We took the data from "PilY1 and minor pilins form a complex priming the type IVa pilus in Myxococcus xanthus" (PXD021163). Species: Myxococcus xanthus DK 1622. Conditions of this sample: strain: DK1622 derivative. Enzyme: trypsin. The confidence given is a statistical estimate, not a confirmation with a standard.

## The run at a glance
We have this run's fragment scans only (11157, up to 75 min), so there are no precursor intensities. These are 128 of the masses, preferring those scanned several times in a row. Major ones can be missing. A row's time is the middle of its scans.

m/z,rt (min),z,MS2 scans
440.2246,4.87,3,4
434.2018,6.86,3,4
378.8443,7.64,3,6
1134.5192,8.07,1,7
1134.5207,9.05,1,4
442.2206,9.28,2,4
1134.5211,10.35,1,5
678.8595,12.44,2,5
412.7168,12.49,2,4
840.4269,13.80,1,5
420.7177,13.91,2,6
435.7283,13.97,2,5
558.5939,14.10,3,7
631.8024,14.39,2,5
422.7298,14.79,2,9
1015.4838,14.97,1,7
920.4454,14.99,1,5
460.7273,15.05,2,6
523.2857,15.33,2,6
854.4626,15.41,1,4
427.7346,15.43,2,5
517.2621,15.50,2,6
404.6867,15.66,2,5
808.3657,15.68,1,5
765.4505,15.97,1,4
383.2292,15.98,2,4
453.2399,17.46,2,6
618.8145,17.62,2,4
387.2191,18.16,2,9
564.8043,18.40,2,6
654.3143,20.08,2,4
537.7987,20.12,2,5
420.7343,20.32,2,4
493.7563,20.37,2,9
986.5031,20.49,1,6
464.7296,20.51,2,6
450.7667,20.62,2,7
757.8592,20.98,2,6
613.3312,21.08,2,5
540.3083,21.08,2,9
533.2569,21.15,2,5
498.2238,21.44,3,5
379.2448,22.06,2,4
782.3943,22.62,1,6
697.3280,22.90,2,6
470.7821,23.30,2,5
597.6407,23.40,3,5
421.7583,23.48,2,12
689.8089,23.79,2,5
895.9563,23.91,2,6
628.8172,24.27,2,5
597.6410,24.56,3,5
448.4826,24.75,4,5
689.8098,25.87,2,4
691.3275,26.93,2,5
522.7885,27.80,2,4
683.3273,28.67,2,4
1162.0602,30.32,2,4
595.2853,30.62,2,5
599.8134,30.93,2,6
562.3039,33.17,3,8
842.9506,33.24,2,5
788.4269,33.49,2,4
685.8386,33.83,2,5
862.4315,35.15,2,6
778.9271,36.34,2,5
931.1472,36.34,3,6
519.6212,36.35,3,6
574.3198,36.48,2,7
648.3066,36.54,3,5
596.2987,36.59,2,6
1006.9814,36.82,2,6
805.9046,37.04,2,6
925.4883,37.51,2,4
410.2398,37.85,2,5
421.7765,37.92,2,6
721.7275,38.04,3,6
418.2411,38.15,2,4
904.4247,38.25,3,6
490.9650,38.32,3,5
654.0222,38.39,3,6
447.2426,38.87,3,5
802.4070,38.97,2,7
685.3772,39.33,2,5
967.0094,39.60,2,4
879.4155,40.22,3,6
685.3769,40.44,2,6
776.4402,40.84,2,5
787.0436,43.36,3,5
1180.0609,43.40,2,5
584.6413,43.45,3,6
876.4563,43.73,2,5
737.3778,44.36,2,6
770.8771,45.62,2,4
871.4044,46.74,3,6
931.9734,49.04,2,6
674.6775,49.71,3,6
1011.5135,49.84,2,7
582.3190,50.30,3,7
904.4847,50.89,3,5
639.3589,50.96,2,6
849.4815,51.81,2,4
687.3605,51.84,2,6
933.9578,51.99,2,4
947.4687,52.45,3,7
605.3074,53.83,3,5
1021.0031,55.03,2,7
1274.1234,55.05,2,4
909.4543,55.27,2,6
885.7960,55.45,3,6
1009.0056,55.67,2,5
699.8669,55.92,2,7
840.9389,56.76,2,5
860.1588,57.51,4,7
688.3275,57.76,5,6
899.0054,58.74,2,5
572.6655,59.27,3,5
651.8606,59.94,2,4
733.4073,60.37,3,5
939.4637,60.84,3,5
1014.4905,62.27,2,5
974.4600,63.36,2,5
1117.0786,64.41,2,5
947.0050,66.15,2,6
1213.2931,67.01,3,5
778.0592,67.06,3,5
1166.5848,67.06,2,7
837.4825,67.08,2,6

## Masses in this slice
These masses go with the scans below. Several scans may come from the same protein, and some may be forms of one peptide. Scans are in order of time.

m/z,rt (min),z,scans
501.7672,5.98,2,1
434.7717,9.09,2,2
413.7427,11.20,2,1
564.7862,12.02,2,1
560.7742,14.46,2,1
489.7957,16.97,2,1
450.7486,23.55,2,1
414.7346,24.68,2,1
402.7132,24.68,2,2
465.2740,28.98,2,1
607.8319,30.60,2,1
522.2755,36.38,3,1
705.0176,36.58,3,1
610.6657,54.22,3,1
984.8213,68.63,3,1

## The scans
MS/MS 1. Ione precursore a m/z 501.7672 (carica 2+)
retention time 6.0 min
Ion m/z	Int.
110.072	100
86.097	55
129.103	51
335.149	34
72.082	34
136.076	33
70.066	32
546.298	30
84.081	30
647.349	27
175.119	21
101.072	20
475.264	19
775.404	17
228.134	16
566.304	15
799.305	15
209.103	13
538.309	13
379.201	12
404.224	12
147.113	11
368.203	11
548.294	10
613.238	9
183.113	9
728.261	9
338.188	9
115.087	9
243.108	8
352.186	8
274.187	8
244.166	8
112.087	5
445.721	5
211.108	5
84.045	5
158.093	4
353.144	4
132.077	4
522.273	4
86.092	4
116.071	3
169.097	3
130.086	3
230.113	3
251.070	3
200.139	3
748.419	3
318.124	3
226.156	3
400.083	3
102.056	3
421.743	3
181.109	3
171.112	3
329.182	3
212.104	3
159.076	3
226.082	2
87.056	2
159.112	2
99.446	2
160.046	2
Matched peaks: y1 +R 175.119 | y4 +SAA 404.224 | y5 +A 475.264 | y6 +A 546.298 | y7 +T 647.349 | y8 +Q 775.404 | b2 +LN 228.134 | y1-NH3 158.093 | y8-H2O 2+ 379.201 | b2-NH3 211.108 | a2 200.139 | AAS-H2O internal 212.104 | AAS internal 230.113 | Q-NH3 immonium 84.045 | L/I immonium 86.097 | N immonium 87.056 | Q immonium 101.072 | R-NH3 immonium 112.087
Sequence: LNQTAASAAR (strong)

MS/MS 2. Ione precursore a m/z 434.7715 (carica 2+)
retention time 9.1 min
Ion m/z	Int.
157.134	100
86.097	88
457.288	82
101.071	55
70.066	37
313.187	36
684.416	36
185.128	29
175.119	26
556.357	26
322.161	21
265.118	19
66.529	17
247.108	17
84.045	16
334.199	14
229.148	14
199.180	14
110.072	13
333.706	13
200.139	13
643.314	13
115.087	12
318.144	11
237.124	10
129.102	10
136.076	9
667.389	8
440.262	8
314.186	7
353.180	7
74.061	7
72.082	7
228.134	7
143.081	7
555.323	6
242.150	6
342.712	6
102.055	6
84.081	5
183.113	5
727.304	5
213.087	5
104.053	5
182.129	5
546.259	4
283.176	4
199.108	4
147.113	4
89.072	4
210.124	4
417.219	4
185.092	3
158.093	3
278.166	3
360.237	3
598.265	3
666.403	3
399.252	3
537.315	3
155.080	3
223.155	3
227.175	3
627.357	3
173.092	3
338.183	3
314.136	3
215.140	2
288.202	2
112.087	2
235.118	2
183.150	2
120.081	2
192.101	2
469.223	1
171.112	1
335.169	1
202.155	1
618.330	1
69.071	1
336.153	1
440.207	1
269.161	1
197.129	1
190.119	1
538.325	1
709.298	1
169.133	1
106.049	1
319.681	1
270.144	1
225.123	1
Matched peaks: y1 +R 175.119 | y3 +GK 360.237 | y4 +P 457.288 | y4 2+ 229.148 | y5 +V 556.357 | y6 +Q 684.416 | y6 2+ 342.712 | y7 2+ +I 399.252 | b2 +AI 185.128 | b3 +Q 313.187 | y1-NH3 158.093 | y4-NH3 440.262 | y6-NH3 667.389 | y6-NH3 2+ 334.199 | a2 157.134 | PG internal 155.080 | VP-CO internal 169.133 | VP internal 197.129 | QV-CO internal 200.139 | QV internal 228.134 | IQ internal 242.150 | PGK internal 283.176 | P immonium 70.066 | V immonium 72.082 | Q-NH3 immonium 84.045 | K-NH3 immonium 84.081 | L/I immonium 86.097 | Q immonium 101.071 | R-NH3 immonium 112.087
Sequence: AIQVPGKR (very strong)

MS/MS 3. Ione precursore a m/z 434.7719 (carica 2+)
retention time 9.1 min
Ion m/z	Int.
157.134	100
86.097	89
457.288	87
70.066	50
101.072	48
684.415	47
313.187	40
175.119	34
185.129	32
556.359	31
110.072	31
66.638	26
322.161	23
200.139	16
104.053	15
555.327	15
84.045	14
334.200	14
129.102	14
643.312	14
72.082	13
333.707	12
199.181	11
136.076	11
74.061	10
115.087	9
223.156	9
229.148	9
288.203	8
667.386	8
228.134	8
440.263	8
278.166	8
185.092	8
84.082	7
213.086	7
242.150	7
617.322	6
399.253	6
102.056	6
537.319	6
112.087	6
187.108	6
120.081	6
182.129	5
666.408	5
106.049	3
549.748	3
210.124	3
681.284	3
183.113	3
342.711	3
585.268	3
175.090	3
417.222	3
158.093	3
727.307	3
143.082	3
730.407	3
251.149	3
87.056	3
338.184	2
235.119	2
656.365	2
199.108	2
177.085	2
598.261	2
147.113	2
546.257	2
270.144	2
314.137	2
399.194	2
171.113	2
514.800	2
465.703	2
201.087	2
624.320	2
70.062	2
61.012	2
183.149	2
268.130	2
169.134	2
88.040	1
The same precursor as scan 2 and at about the same time. Recurring here: scan 2's b3, y1, y4, y4 2+, y5, y6, y6 2+ and y7 2+.
Matched peaks: y1 +R 175.119 | y4 +PGK 457.288 | y4 2+ 229.148 | y5 +V 556.359 | y6 +Q 684.415 | y6 2+ 342.711 | y7 2+ +I 399.253 | b2 +AI 185.129 | b3 +Q 313.187 | y1-NH3 158.093 | y4-NH3 440.263 | y6-NH3 667.386 | y6-NH3 2+ 334.200 | a2 157.134 | QV-CO internal 200.139 | QV internal 228.134 | IQ internal 242.150 | P immonium 70.066 | V immonium 72.082 | Q-NH3 immonium 84.045 | K-NH3 immonium 84.082 | L/I immonium 86.097 | Q immonium 101.072 | R-NH3 immonium 112.087
Sequence: AIQVPGKR (very strong)

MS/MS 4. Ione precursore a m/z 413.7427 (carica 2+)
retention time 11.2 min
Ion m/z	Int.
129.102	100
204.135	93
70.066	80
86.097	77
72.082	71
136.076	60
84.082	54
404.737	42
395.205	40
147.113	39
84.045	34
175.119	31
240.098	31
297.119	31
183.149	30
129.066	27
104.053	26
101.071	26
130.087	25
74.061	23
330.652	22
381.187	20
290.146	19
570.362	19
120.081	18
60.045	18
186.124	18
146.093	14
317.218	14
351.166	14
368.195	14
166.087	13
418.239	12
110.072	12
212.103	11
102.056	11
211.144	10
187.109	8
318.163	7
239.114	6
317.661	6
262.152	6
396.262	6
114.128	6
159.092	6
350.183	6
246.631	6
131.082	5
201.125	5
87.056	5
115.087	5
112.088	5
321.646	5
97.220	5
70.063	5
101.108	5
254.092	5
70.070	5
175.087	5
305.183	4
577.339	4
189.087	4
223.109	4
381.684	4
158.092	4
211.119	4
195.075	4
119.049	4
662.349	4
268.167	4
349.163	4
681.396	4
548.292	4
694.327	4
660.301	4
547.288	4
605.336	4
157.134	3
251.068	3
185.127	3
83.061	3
Matched peaks: y1 +K 147.113 | y2 +G 204.135 | y3 +I 317.218 | y6 +GVP 570.362 | y1-H2O 129.102 | y1-NH3 130.087 | y2-H2O 186.124 | y2-NH3 187.109 | y4-H2O 396.262 | y7-NH3 681.396 | b2-H2O 239.114 | b2-NH3 240.098 | b3-NH3 297.119 | b4-H2O 395.205 | b6-H2O 605.336 | b7-H2O 662.349 | a1 101.071 | precursor-H2O 2+ 404.737 | PI-CO internal 183.149 | PI internal 211.144 | PIG internal 268.167 | P immonium 70.066 | V immonium 72.082 | Q-NH3 immonium 84.045 | K-NH3 immonium 84.082 | L/I immonium 86.097 | K immonium 101.108
Sequence: QQGVPIGK (very strong)

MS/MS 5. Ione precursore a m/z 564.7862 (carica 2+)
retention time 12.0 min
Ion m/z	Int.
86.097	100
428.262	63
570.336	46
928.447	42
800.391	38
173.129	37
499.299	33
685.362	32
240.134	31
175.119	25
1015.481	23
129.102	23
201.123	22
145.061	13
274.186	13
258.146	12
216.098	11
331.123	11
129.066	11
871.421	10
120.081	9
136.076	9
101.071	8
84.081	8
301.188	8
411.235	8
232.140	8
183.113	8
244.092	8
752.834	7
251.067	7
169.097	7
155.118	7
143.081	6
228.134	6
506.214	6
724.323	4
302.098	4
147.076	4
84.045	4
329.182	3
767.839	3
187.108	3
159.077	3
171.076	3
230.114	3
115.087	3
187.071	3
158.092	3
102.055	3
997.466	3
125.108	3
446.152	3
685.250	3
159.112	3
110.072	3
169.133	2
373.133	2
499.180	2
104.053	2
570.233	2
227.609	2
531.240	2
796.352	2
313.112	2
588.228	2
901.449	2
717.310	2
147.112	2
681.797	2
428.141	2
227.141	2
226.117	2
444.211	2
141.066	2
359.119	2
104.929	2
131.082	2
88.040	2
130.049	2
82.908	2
Matched peaks: y1 +R 175.119 | y2 +G 232.140 | y4 +PV 428.262 | y5 +A 499.299 | y6 +A 570.336 | y7 +D 685.362 | y8 +D 800.391 | y9 +A 871.421 | y10 +G 928.447 | y11 +S 1015.481 | b2 +LS 201.123 | b3 +G 258.146 | b4 +A 329.182 | b5 +D 444.211 | y1-NH3 158.092 | y4-NH3 411.235 | y11-H2O 997.466 | b2-H2O 183.113 | b3-H2O 240.134 | a2 173.129 | a4 301.188 | GA-CO internal 101.071 | AA-CO internal 115.087 | GA internal 129.066 | AA internal 143.081 | SG internal 145.061 | AD-CO internal 159.077 | AP internal 169.097 | AD internal 187.071 | SGA internal 216.098 | GAD internal 244.092 | ADD internal 302.098 | SGAD internal 331.123 | GADD internal 359.119 | ADDA internal 373.133 | L/I immonium 86.097 | D immonium 88.040
Sequence: LSGADDAAPVGR (very strong)

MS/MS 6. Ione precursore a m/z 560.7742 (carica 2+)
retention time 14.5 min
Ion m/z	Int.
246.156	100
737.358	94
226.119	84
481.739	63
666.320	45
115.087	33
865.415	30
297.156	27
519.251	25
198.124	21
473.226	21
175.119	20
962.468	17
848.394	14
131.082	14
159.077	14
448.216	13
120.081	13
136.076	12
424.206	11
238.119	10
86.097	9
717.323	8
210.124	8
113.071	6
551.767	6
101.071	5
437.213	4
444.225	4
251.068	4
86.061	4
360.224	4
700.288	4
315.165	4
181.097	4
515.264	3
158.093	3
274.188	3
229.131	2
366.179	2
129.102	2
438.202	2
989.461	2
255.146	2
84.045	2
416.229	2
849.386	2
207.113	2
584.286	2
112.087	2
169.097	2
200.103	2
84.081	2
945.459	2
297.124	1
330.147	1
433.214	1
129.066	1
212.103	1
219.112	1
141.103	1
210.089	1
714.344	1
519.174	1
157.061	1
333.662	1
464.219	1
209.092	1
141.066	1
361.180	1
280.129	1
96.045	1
Matched peaks: y1 +R 175.119 | y2 +A 246.156 | y3 +D 361.180 | y4 +S 448.216 | y5 +A 519.251 | y6 +F 666.320 | y6 2+ 333.662 | y7 +A 737.358 | y8 +Q 865.415 | y8 2+ 433.214 | y9 +P 962.468 | y9 2+ 481.739 | b2 +GT 159.077 | y1-NH3 158.093 | y2-NH3 229.131 | y8-NH3 848.394 | y8-H2O 2+ 424.206 | y9-NH3 2+ 473.226 | b2-H2O 141.066 | b3-H2O 238.119 | b4-H2O 366.179 | b5-H2O 437.213 | b5-NH3 438.202 | b6-H2O 584.286 | a2 131.082 | precursor-H2O 2+ 551.767 | PQ-CO internal 198.124 | QA internal 200.103 | AF internal 219.112 | PQ internal 226.119 | PQA internal 297.156 | PQAF internal 444.225 | PQAFA internal 515.264 | Q-NH3 immonium 84.045 | Q immonium 101.071 | R-NH3 immonium 112.087 | F immonium 120.081
Sequence: GTPQAFASDAR (very strong)

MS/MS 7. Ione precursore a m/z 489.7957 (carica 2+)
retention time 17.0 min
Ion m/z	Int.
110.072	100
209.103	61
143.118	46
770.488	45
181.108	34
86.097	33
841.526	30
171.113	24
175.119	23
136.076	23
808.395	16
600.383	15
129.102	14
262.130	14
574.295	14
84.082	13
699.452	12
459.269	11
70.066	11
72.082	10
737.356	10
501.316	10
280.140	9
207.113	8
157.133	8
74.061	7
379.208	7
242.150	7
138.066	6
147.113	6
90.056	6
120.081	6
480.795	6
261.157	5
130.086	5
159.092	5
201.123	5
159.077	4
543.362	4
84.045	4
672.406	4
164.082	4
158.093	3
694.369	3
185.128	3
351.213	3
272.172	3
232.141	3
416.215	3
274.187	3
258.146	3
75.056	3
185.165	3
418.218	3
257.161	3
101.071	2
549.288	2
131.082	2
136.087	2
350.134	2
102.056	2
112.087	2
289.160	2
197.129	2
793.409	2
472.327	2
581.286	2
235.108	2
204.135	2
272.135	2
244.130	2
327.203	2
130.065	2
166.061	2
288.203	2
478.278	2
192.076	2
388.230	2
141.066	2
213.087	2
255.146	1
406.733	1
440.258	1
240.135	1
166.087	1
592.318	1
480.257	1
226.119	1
Matched peaks: y1 +R 175.119 | y2 +V 274.187 | y5 +GGL 501.316 | y6 +V 600.383 | y7 +V 699.452 | y8 +A 770.488 | y9 +A 841.526 | b2 +HA 209.103 | b3 +A 280.140 | b4 +V 379.208 | b5 +V 478.278 | b7 +GG 592.318 | y1-NH3 158.093 | y2-NH3 257.161 | b3-H2O 262.130 | a2 181.108 | a4 351.213 | precursor-H2O 2+ 480.795 | AVVG internal 327.203 | V immonium 72.082 | L/I immonium 86.097 | H immonium 110.072 | R-NH3 immonium 112.087
Sequence: HAAVVGGLVR (very strong)
Probably co-isolated: GIAYDAVNR, 2+, precursor 489.75. Ions: b2 171.113 | b3 242.150 | y2 289.160 | y3 388.230 | y4 459.269 | y5 574.295 | y6 737.356 | y7 808.395

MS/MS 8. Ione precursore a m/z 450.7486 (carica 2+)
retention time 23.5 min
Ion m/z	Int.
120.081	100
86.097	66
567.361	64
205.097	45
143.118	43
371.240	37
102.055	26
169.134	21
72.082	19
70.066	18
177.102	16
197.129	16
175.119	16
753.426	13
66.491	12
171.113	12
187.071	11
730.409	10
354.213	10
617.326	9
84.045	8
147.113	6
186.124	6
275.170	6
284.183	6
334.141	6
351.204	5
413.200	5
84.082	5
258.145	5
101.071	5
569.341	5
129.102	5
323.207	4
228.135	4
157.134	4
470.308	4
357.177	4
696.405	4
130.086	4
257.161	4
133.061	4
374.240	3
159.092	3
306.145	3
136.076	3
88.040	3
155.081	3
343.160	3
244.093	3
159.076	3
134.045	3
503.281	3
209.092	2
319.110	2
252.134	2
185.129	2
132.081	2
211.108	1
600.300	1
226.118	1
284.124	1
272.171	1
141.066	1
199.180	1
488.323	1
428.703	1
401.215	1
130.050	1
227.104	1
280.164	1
Matched peaks: y1 +R 175.119 | y3 +PV 371.240 | y4 +V 470.308 | y5 +P 567.361 | y5 2+ 284.183 | y6 +E 696.405 | y7 +G 753.426 | b2 +FG 205.097 | b3 +E 334.141 | y2-NH3 257.161 | y3-NH3 354.213 | a2 177.102 | a3 306.145 | GE-CO internal 159.076 | PV-CO internal 169.134 | GE internal 187.071 | PV internal 197.129 | EP-H2O internal 209.092 | EP internal 227.104 | GEP internal 284.124 | P immonium 70.066 | V immonium 72.082 | E-H2O immonium 84.045 | E immonium 102.055 | F immonium 120.081
Sequence: FGEPVPVR (very strong)

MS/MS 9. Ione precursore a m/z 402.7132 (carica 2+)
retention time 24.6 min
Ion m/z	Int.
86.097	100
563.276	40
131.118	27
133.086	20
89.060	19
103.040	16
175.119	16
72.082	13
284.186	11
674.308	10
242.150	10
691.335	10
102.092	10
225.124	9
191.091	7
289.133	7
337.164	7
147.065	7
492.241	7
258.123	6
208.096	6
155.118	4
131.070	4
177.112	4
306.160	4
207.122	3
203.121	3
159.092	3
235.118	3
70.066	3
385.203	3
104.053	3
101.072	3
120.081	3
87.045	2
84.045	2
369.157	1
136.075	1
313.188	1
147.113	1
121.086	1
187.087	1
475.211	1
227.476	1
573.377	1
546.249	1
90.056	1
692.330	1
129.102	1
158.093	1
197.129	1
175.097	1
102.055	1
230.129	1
Matched peaks: y1 +R 175.119 | y2 +M 306.160 | y3 +W 492.241 | y4 +A 563.276 | b3 +AAV 242.150 | b4 +A 313.188 | y1-NH3 158.093 | y2-NH3 289.133 | y3-NH3 475.211 | y4-NH3 546.249 | V immonium 72.082 | M immonium 104.053 | W immonium 159.092
Sequence: AAVAWMR (strong)

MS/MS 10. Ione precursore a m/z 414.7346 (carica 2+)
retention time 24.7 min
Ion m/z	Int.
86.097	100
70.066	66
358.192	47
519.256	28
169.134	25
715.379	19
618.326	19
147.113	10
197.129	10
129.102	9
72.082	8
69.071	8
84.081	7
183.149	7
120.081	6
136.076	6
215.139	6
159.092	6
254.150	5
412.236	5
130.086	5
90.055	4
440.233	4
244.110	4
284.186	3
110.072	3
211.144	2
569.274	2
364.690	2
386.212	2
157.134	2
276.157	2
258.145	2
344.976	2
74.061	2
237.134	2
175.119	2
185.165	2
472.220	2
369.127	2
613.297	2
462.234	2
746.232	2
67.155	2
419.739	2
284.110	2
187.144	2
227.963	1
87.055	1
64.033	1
Matched peaks: y1 +K 147.113 | y2 +E 276.157 | y3 +W 462.234 | y4 +G 519.256 | y5 +V 618.326 | y6 +P 715.379 | y6 2+ 358.192 | b2 +IP 211.144 | y1-H2O 129.102 | y1-NH3 130.086 | y2-H2O 258.145 | a2 183.149 | PV-CO internal 169.134 | PV internal 197.129 | GW internal 244.110 | PVG internal 254.150 | PVGW internal 440.233 | VGWE internal 472.220 | PVGWE internal 569.274 | P immonium 70.066 | V immonium 72.082 | K-NH3 immonium 84.081 | L/I immonium 86.097 | W immonium 159.092
Sequence: IPVGWEK (very strong)

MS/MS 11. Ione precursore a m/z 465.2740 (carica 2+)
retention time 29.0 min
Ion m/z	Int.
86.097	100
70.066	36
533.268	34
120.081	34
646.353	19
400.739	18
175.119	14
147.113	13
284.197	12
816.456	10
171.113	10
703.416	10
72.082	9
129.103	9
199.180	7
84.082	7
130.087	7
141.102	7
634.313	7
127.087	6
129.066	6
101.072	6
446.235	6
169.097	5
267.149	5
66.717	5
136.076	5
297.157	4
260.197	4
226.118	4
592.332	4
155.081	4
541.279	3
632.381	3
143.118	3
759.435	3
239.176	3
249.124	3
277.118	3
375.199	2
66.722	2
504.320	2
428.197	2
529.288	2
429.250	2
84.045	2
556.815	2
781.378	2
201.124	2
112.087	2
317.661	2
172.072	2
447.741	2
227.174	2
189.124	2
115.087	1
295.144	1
Matched peaks: y1 +R 175.119 | y3 +AE 375.199 | y4 +A 446.235 | y5 +S 533.268 | y6 +I 646.353 | y7 +L 759.435 | y8 +G 816.456 | b2 +LG 171.113 | b3 +L 284.197 | a2 143.118 | LI-CO internal 199.180 | IS internal 201.124 | LI internal 227.174 | E-H2O immonium 84.045 | L/I immonium 86.097 | R-NH3 immonium 112.087
Sequence: LGLISAAER (very strong)

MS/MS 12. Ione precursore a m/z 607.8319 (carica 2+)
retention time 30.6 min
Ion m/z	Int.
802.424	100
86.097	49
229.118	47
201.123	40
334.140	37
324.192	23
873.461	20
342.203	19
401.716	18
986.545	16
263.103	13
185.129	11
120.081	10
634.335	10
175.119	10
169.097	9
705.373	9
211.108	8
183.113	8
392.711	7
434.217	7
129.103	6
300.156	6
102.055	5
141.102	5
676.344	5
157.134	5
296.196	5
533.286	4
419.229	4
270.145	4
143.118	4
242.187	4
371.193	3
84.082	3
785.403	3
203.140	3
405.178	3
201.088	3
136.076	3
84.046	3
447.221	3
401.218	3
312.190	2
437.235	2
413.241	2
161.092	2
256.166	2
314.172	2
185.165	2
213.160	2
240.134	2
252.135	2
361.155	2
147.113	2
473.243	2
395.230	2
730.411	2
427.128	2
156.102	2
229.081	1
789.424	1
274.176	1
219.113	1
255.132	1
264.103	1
Matched peaks: y1 +R 175.119 | y4 +GAM 434.217 | y5 +V 533.286 | y6 +T 634.335 | y7 +A 705.373 | y8 +P 802.424 | y8 2+ 401.716 | y9 +A 873.461 | y9 2+ 437.235 | y10 +L 986.545 | b2 +EV 229.118 | b3 +L 342.203 | b4 +A 413.241 | y8-NH3 785.403 | y8-H2O 2+ 392.711 | b2-H2O 211.108 | b3-H2O 324.192 | b4-H2O 395.230 | a1 102.055 | a2 201.123 | AP-CO internal 141.102 | LA-CO internal 157.134 | AP internal 169.097 | LA internal 185.129 | VL-CO internal 185.165 | VL internal 213.160 | APA internal 240.134 | PAT-H2O internal 252.135 | PAT internal 270.145 | E-H2O immonium 84.046 | L/I immonium 86.097
Sequence: EVLAPATVGAMR (very strong)

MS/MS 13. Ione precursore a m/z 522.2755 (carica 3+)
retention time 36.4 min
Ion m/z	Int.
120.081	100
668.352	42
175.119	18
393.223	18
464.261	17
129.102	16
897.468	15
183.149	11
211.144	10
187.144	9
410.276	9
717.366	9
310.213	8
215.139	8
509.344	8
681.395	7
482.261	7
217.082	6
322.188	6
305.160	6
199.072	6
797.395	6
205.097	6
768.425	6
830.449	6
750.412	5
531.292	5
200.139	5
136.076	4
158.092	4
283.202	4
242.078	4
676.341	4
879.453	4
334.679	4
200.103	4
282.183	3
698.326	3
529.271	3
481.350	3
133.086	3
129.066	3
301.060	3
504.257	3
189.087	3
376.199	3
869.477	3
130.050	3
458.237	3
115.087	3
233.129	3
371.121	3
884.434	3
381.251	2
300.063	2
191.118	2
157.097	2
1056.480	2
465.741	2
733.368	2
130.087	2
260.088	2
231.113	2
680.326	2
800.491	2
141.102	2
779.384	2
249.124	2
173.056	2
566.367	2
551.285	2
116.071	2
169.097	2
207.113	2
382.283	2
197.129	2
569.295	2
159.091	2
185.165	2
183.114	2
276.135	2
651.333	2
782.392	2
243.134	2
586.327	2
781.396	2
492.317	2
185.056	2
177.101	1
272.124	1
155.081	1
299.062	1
Matched peaks: y1 +R 175.119 | y2 +F 322.188 | y3 +A 393.223 | y4 +A 464.261 | y6 +FG 668.352 | y6 2+ 334.679 | y7 +E 797.395 | y8 +S 884.434 | y10 +GD 1056.480 | b2 +KA 200.139 | b4 +PI 410.276 | b5 +V 509.344 | b6 +G 566.367 | b7 +D 681.395 | b8 +S 768.425 | b9 +E 897.468 | b11 2+ +FG 551.285 | y1-NH3 158.092 | y2-NH3 305.160 | y3-NH3 376.199 | y5-NH3 504.257 | y6-NH3 651.333 | y7-H2O 779.384 | b2-NH3 183.114 | b4-NH3 2+ 197.129 | b5-NH3 492.317 | b8-H2O 750.412 | b9-H2O 879.453 | a4 382.283 | a5 481.350 | a9 869.477 | GA internal 129.066 | VG-CO internal 129.102 | AP-CO internal 141.102 | VG internal 157.097 | AP internal 169.097 | GD internal 173.056 | FG-CO internal 177.101 | PI-CO internal 183.149 | SE-CO internal 189.087 | SE-H2O internal 199.072 | GAA internal 200.103 | FG internal 205.097 | PI internal 211.144 | SE internal 217.082 | GDS-H2O internal 242.078 | GDS internal 260.088 | VGD internal 272.124 | FGA internal 276.135 | API internal 282.183 | PIV internal 310.213 | APIV internal 381.251 | PIVGD internal 482.261 | PIVGDS internal 569.295 | F immonium 120.081
Sequence: KAPIVGDSEFGAAFR (very strong)

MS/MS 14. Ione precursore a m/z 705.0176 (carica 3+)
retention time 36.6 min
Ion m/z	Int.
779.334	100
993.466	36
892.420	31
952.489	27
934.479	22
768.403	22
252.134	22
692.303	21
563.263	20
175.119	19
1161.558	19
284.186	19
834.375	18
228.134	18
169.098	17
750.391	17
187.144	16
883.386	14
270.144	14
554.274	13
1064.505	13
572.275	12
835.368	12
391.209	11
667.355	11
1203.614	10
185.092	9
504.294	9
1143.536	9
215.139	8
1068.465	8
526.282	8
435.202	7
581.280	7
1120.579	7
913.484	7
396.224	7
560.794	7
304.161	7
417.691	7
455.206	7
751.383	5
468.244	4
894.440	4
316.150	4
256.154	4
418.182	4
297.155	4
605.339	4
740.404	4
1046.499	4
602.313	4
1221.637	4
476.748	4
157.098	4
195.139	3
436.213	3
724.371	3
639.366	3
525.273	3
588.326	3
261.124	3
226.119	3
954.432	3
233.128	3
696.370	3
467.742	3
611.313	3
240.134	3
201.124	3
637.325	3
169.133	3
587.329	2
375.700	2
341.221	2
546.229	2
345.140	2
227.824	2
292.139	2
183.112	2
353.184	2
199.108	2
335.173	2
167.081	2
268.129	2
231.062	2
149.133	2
Matched peaks: y1 +R 175.119 | y2 +E 304.161 | y3 +M 435.202 | y4 +Q 563.263 | y5 +E 692.303 | y6 +S 779.334 | y7 +L 892.420 | y8 +T 993.466 | y9 +A 1064.505 | y10 +P 1161.558 | y10 2+ 581.280 | b2 +YP 261.124 | b4 +GH 455.206 | b5 +V 554.274 | b6 +L 667.355 | b7 +T 768.403 | b9 +PS 952.489 | b9 2+ 476.748 | b10 2+ +P 525.273 | b11 +A 1120.579 | b11 2+ 560.794 | b12 +T 1221.637 | b12 2+ 611.313 | y4-NH3 546.229 | y9-H2O 1046.499 | y10-H2O 1143.536 | y10-H2O 2+ 572.275 | b7-H2O 750.391 | b7-H2O 2+ 375.700 | b9-H2O 934.479 | b9-H2O 2+ 467.742 | b12-H2O 1203.614 | b12-H2O 2+ 602.313 | a2 233.128 | a6 639.366 | PS-CO internal 157.098 | PS-H2O internal 167.081 | PA internal 169.098 | LS-H2O internal 183.112 | PS internal 185.092 | LT-CO internal 187.144 | TP internal 199.108 | LS internal 201.124 | LT internal 215.139 | PAT-H2O internal 252.134 | PAT internal 270.144 | PGH internal 292.139 | SEQ internal 345.140 | PSPA internal 353.184 | PGHV internal 391.209 | PGHVL internal 504.294 | PGHVLT internal 605.339
Sequence: YPGHVLTPSPATLSEQMER (very strong)

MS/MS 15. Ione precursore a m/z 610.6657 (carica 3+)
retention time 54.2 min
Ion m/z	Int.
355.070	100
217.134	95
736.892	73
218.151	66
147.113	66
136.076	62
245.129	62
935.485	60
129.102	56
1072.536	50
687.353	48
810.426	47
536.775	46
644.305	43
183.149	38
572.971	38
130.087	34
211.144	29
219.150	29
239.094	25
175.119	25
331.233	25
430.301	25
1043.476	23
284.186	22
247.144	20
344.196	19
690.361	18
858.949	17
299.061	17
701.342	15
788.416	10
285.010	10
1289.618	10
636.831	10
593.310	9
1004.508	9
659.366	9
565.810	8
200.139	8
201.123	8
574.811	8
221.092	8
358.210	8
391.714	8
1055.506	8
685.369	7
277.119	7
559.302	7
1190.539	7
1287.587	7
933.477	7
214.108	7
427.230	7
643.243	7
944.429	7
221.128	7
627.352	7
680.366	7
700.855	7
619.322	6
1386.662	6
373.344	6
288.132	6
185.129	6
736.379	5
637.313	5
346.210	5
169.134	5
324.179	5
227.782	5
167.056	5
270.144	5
Matched peaks: y1 +K 147.113 | y2 +A 218.151 | y3 +L 331.233 | y4 +V 430.301 | y6 +ND 659.366 | y7 +E 788.416 | y8 +F 935.485 | y9 +H 1072.536 | y9 2+ 536.775 | y10 2+ +L 593.310 | y11 2+ +S 636.831 | y12 2+ +T 687.353 | y13 2+ +V 736.892 | y14 2+ +F 810.426 | y15 2+ +P 858.949 | y15 3+ 572.971 | b2 +LP 211.144 | b3 +F 358.210 | b12 2+ 700.855 | y1-H2O 129.102 | y1-NH3 130.087 | y2-H2O 200.139 | y2-NH3 201.123 | y9-NH3 1055.506 | b6-H2O 627.352 | a2 183.149 | LA internal 185.129 | PF-CO internal 217.134 | FV-CO internal 219.150 | PF internal 245.129 | FV internal 247.144 | FE internal 277.119 | PFV internal 344.196
Sequence: LPFVTSLHFENDVLAK (very strong)

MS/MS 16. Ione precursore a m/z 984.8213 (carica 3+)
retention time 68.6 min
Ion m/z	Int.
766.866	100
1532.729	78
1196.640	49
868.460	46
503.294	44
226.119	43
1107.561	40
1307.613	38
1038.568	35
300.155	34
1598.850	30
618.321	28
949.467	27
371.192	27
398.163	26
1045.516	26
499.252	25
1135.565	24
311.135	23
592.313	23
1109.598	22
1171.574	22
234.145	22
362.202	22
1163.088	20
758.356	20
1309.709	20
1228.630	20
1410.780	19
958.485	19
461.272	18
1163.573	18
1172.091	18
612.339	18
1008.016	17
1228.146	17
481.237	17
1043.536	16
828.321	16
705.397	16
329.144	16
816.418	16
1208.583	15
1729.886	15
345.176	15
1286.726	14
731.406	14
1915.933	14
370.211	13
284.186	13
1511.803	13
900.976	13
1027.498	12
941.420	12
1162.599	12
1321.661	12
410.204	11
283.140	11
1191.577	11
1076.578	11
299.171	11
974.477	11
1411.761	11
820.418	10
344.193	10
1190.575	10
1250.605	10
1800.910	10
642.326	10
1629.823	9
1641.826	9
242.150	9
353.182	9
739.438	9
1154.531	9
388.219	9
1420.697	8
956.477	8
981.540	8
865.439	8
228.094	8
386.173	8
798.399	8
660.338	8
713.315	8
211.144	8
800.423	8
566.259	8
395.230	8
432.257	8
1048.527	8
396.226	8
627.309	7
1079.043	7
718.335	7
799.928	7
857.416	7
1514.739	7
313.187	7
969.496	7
Matched peaks: y2 +SK 234.145 | y3 +Q 362.202 | y4 +V 461.272 | y5 +M 592.313 | y6 +I 705.397 | y7 +D 820.418 | y8 +E 949.467 | y9 +V 1048.527 | y10 +S 1135.565 | y12 +GD 1307.613 | y13 2+ +Q 718.335 | y14 +P 1532.729 | y14 2+ 766.866 | b7 660.338 | b9 +WQ 974.477 | b10 +A 1045.516 | b11 +Y 1208.583 | b12 +L 1321.661 | y3-H2O 344.193 | y3-NH3 345.176 | y14-NH3 2+ 758.356 | b7-H2O 642.326 | b10-H2O 1027.498 | b11-H2O 1190.575 | PQG internal 283.140 | b11-H2O isotope 1191.577
Sequence: AGTSVMLWQAYLVPQGDSVEDIMVQSK (very strong)

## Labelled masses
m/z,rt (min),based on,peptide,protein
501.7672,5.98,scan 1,LNQTAASAAR,Phage tail sheath protein (Q1D3W0)
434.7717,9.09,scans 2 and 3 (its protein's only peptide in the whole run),AIQVPGKR,aglS (rests on one peptide)
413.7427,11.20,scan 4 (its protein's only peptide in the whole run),QQGVPIGK,DUF2135 domain-containing protein (Q1DES3) (rests on one peptide)
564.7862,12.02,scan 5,LSGADDAAPVGR,Phage tail sheath protein (Q1D3W0)
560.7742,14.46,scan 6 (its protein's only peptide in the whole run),GTPQAFASDAR,DUF924 domain-containing protein (Q1DEL5) (rests on one peptide)
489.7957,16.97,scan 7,HAAVVGGLVR,Carboxypeptidase regulatory-like domain-containing protein (Q1DB02)
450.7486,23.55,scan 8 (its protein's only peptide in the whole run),FGEPVPVR,non-specific serine/threonine protein kinase (Q1D477) (rests on one peptide)
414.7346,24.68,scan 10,IPVGWEK,Lipid A deacylase LpxR family protein (Q1D5T4)
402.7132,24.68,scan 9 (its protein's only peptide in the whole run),AAVAWMR,Uncharacterized protein (Q1DE17) (rests on one peptide)
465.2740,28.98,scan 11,LGLISAAER,Phage tail sheath protein (Q1D3W0)
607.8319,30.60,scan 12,EVLAPATVGAMR,Phage tail sheath protein (Q1D3W0)
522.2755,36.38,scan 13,KAPIVGDSEFGAAFR,Lipid A deacylase LpxR family protein (Q1D5T4)
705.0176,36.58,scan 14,YPGHVLTPSPATLSEQMER,Phage tail sheath protein (Q1D3W0)
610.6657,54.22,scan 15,LPFVTSLHFENDVLAK,Lipid A deacylase LpxR family protein (Q1D5T4)
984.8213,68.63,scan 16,AGTSVMLWQAYLVPQGDSVEDIMVQSK,DUF2914 domain-containing protein (Q1DEF2)

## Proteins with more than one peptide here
- Scans 1, 5, 11, 12 and 14: 5 peptides of Phage tail sheath protein (MXAN_4494, Q1D3W0). These scans cover residues 142-153, 163-172, 268-279, 452-470 and 542-550 of its 794 residues.
- Scans 10, 13 and 15: 3 peptides of Lipid A deacylase LpxR family protein (MXAN_3807, Q1D5T4). These scans cover residues 28-43, 175-181 and 304-318 of its 357 residues.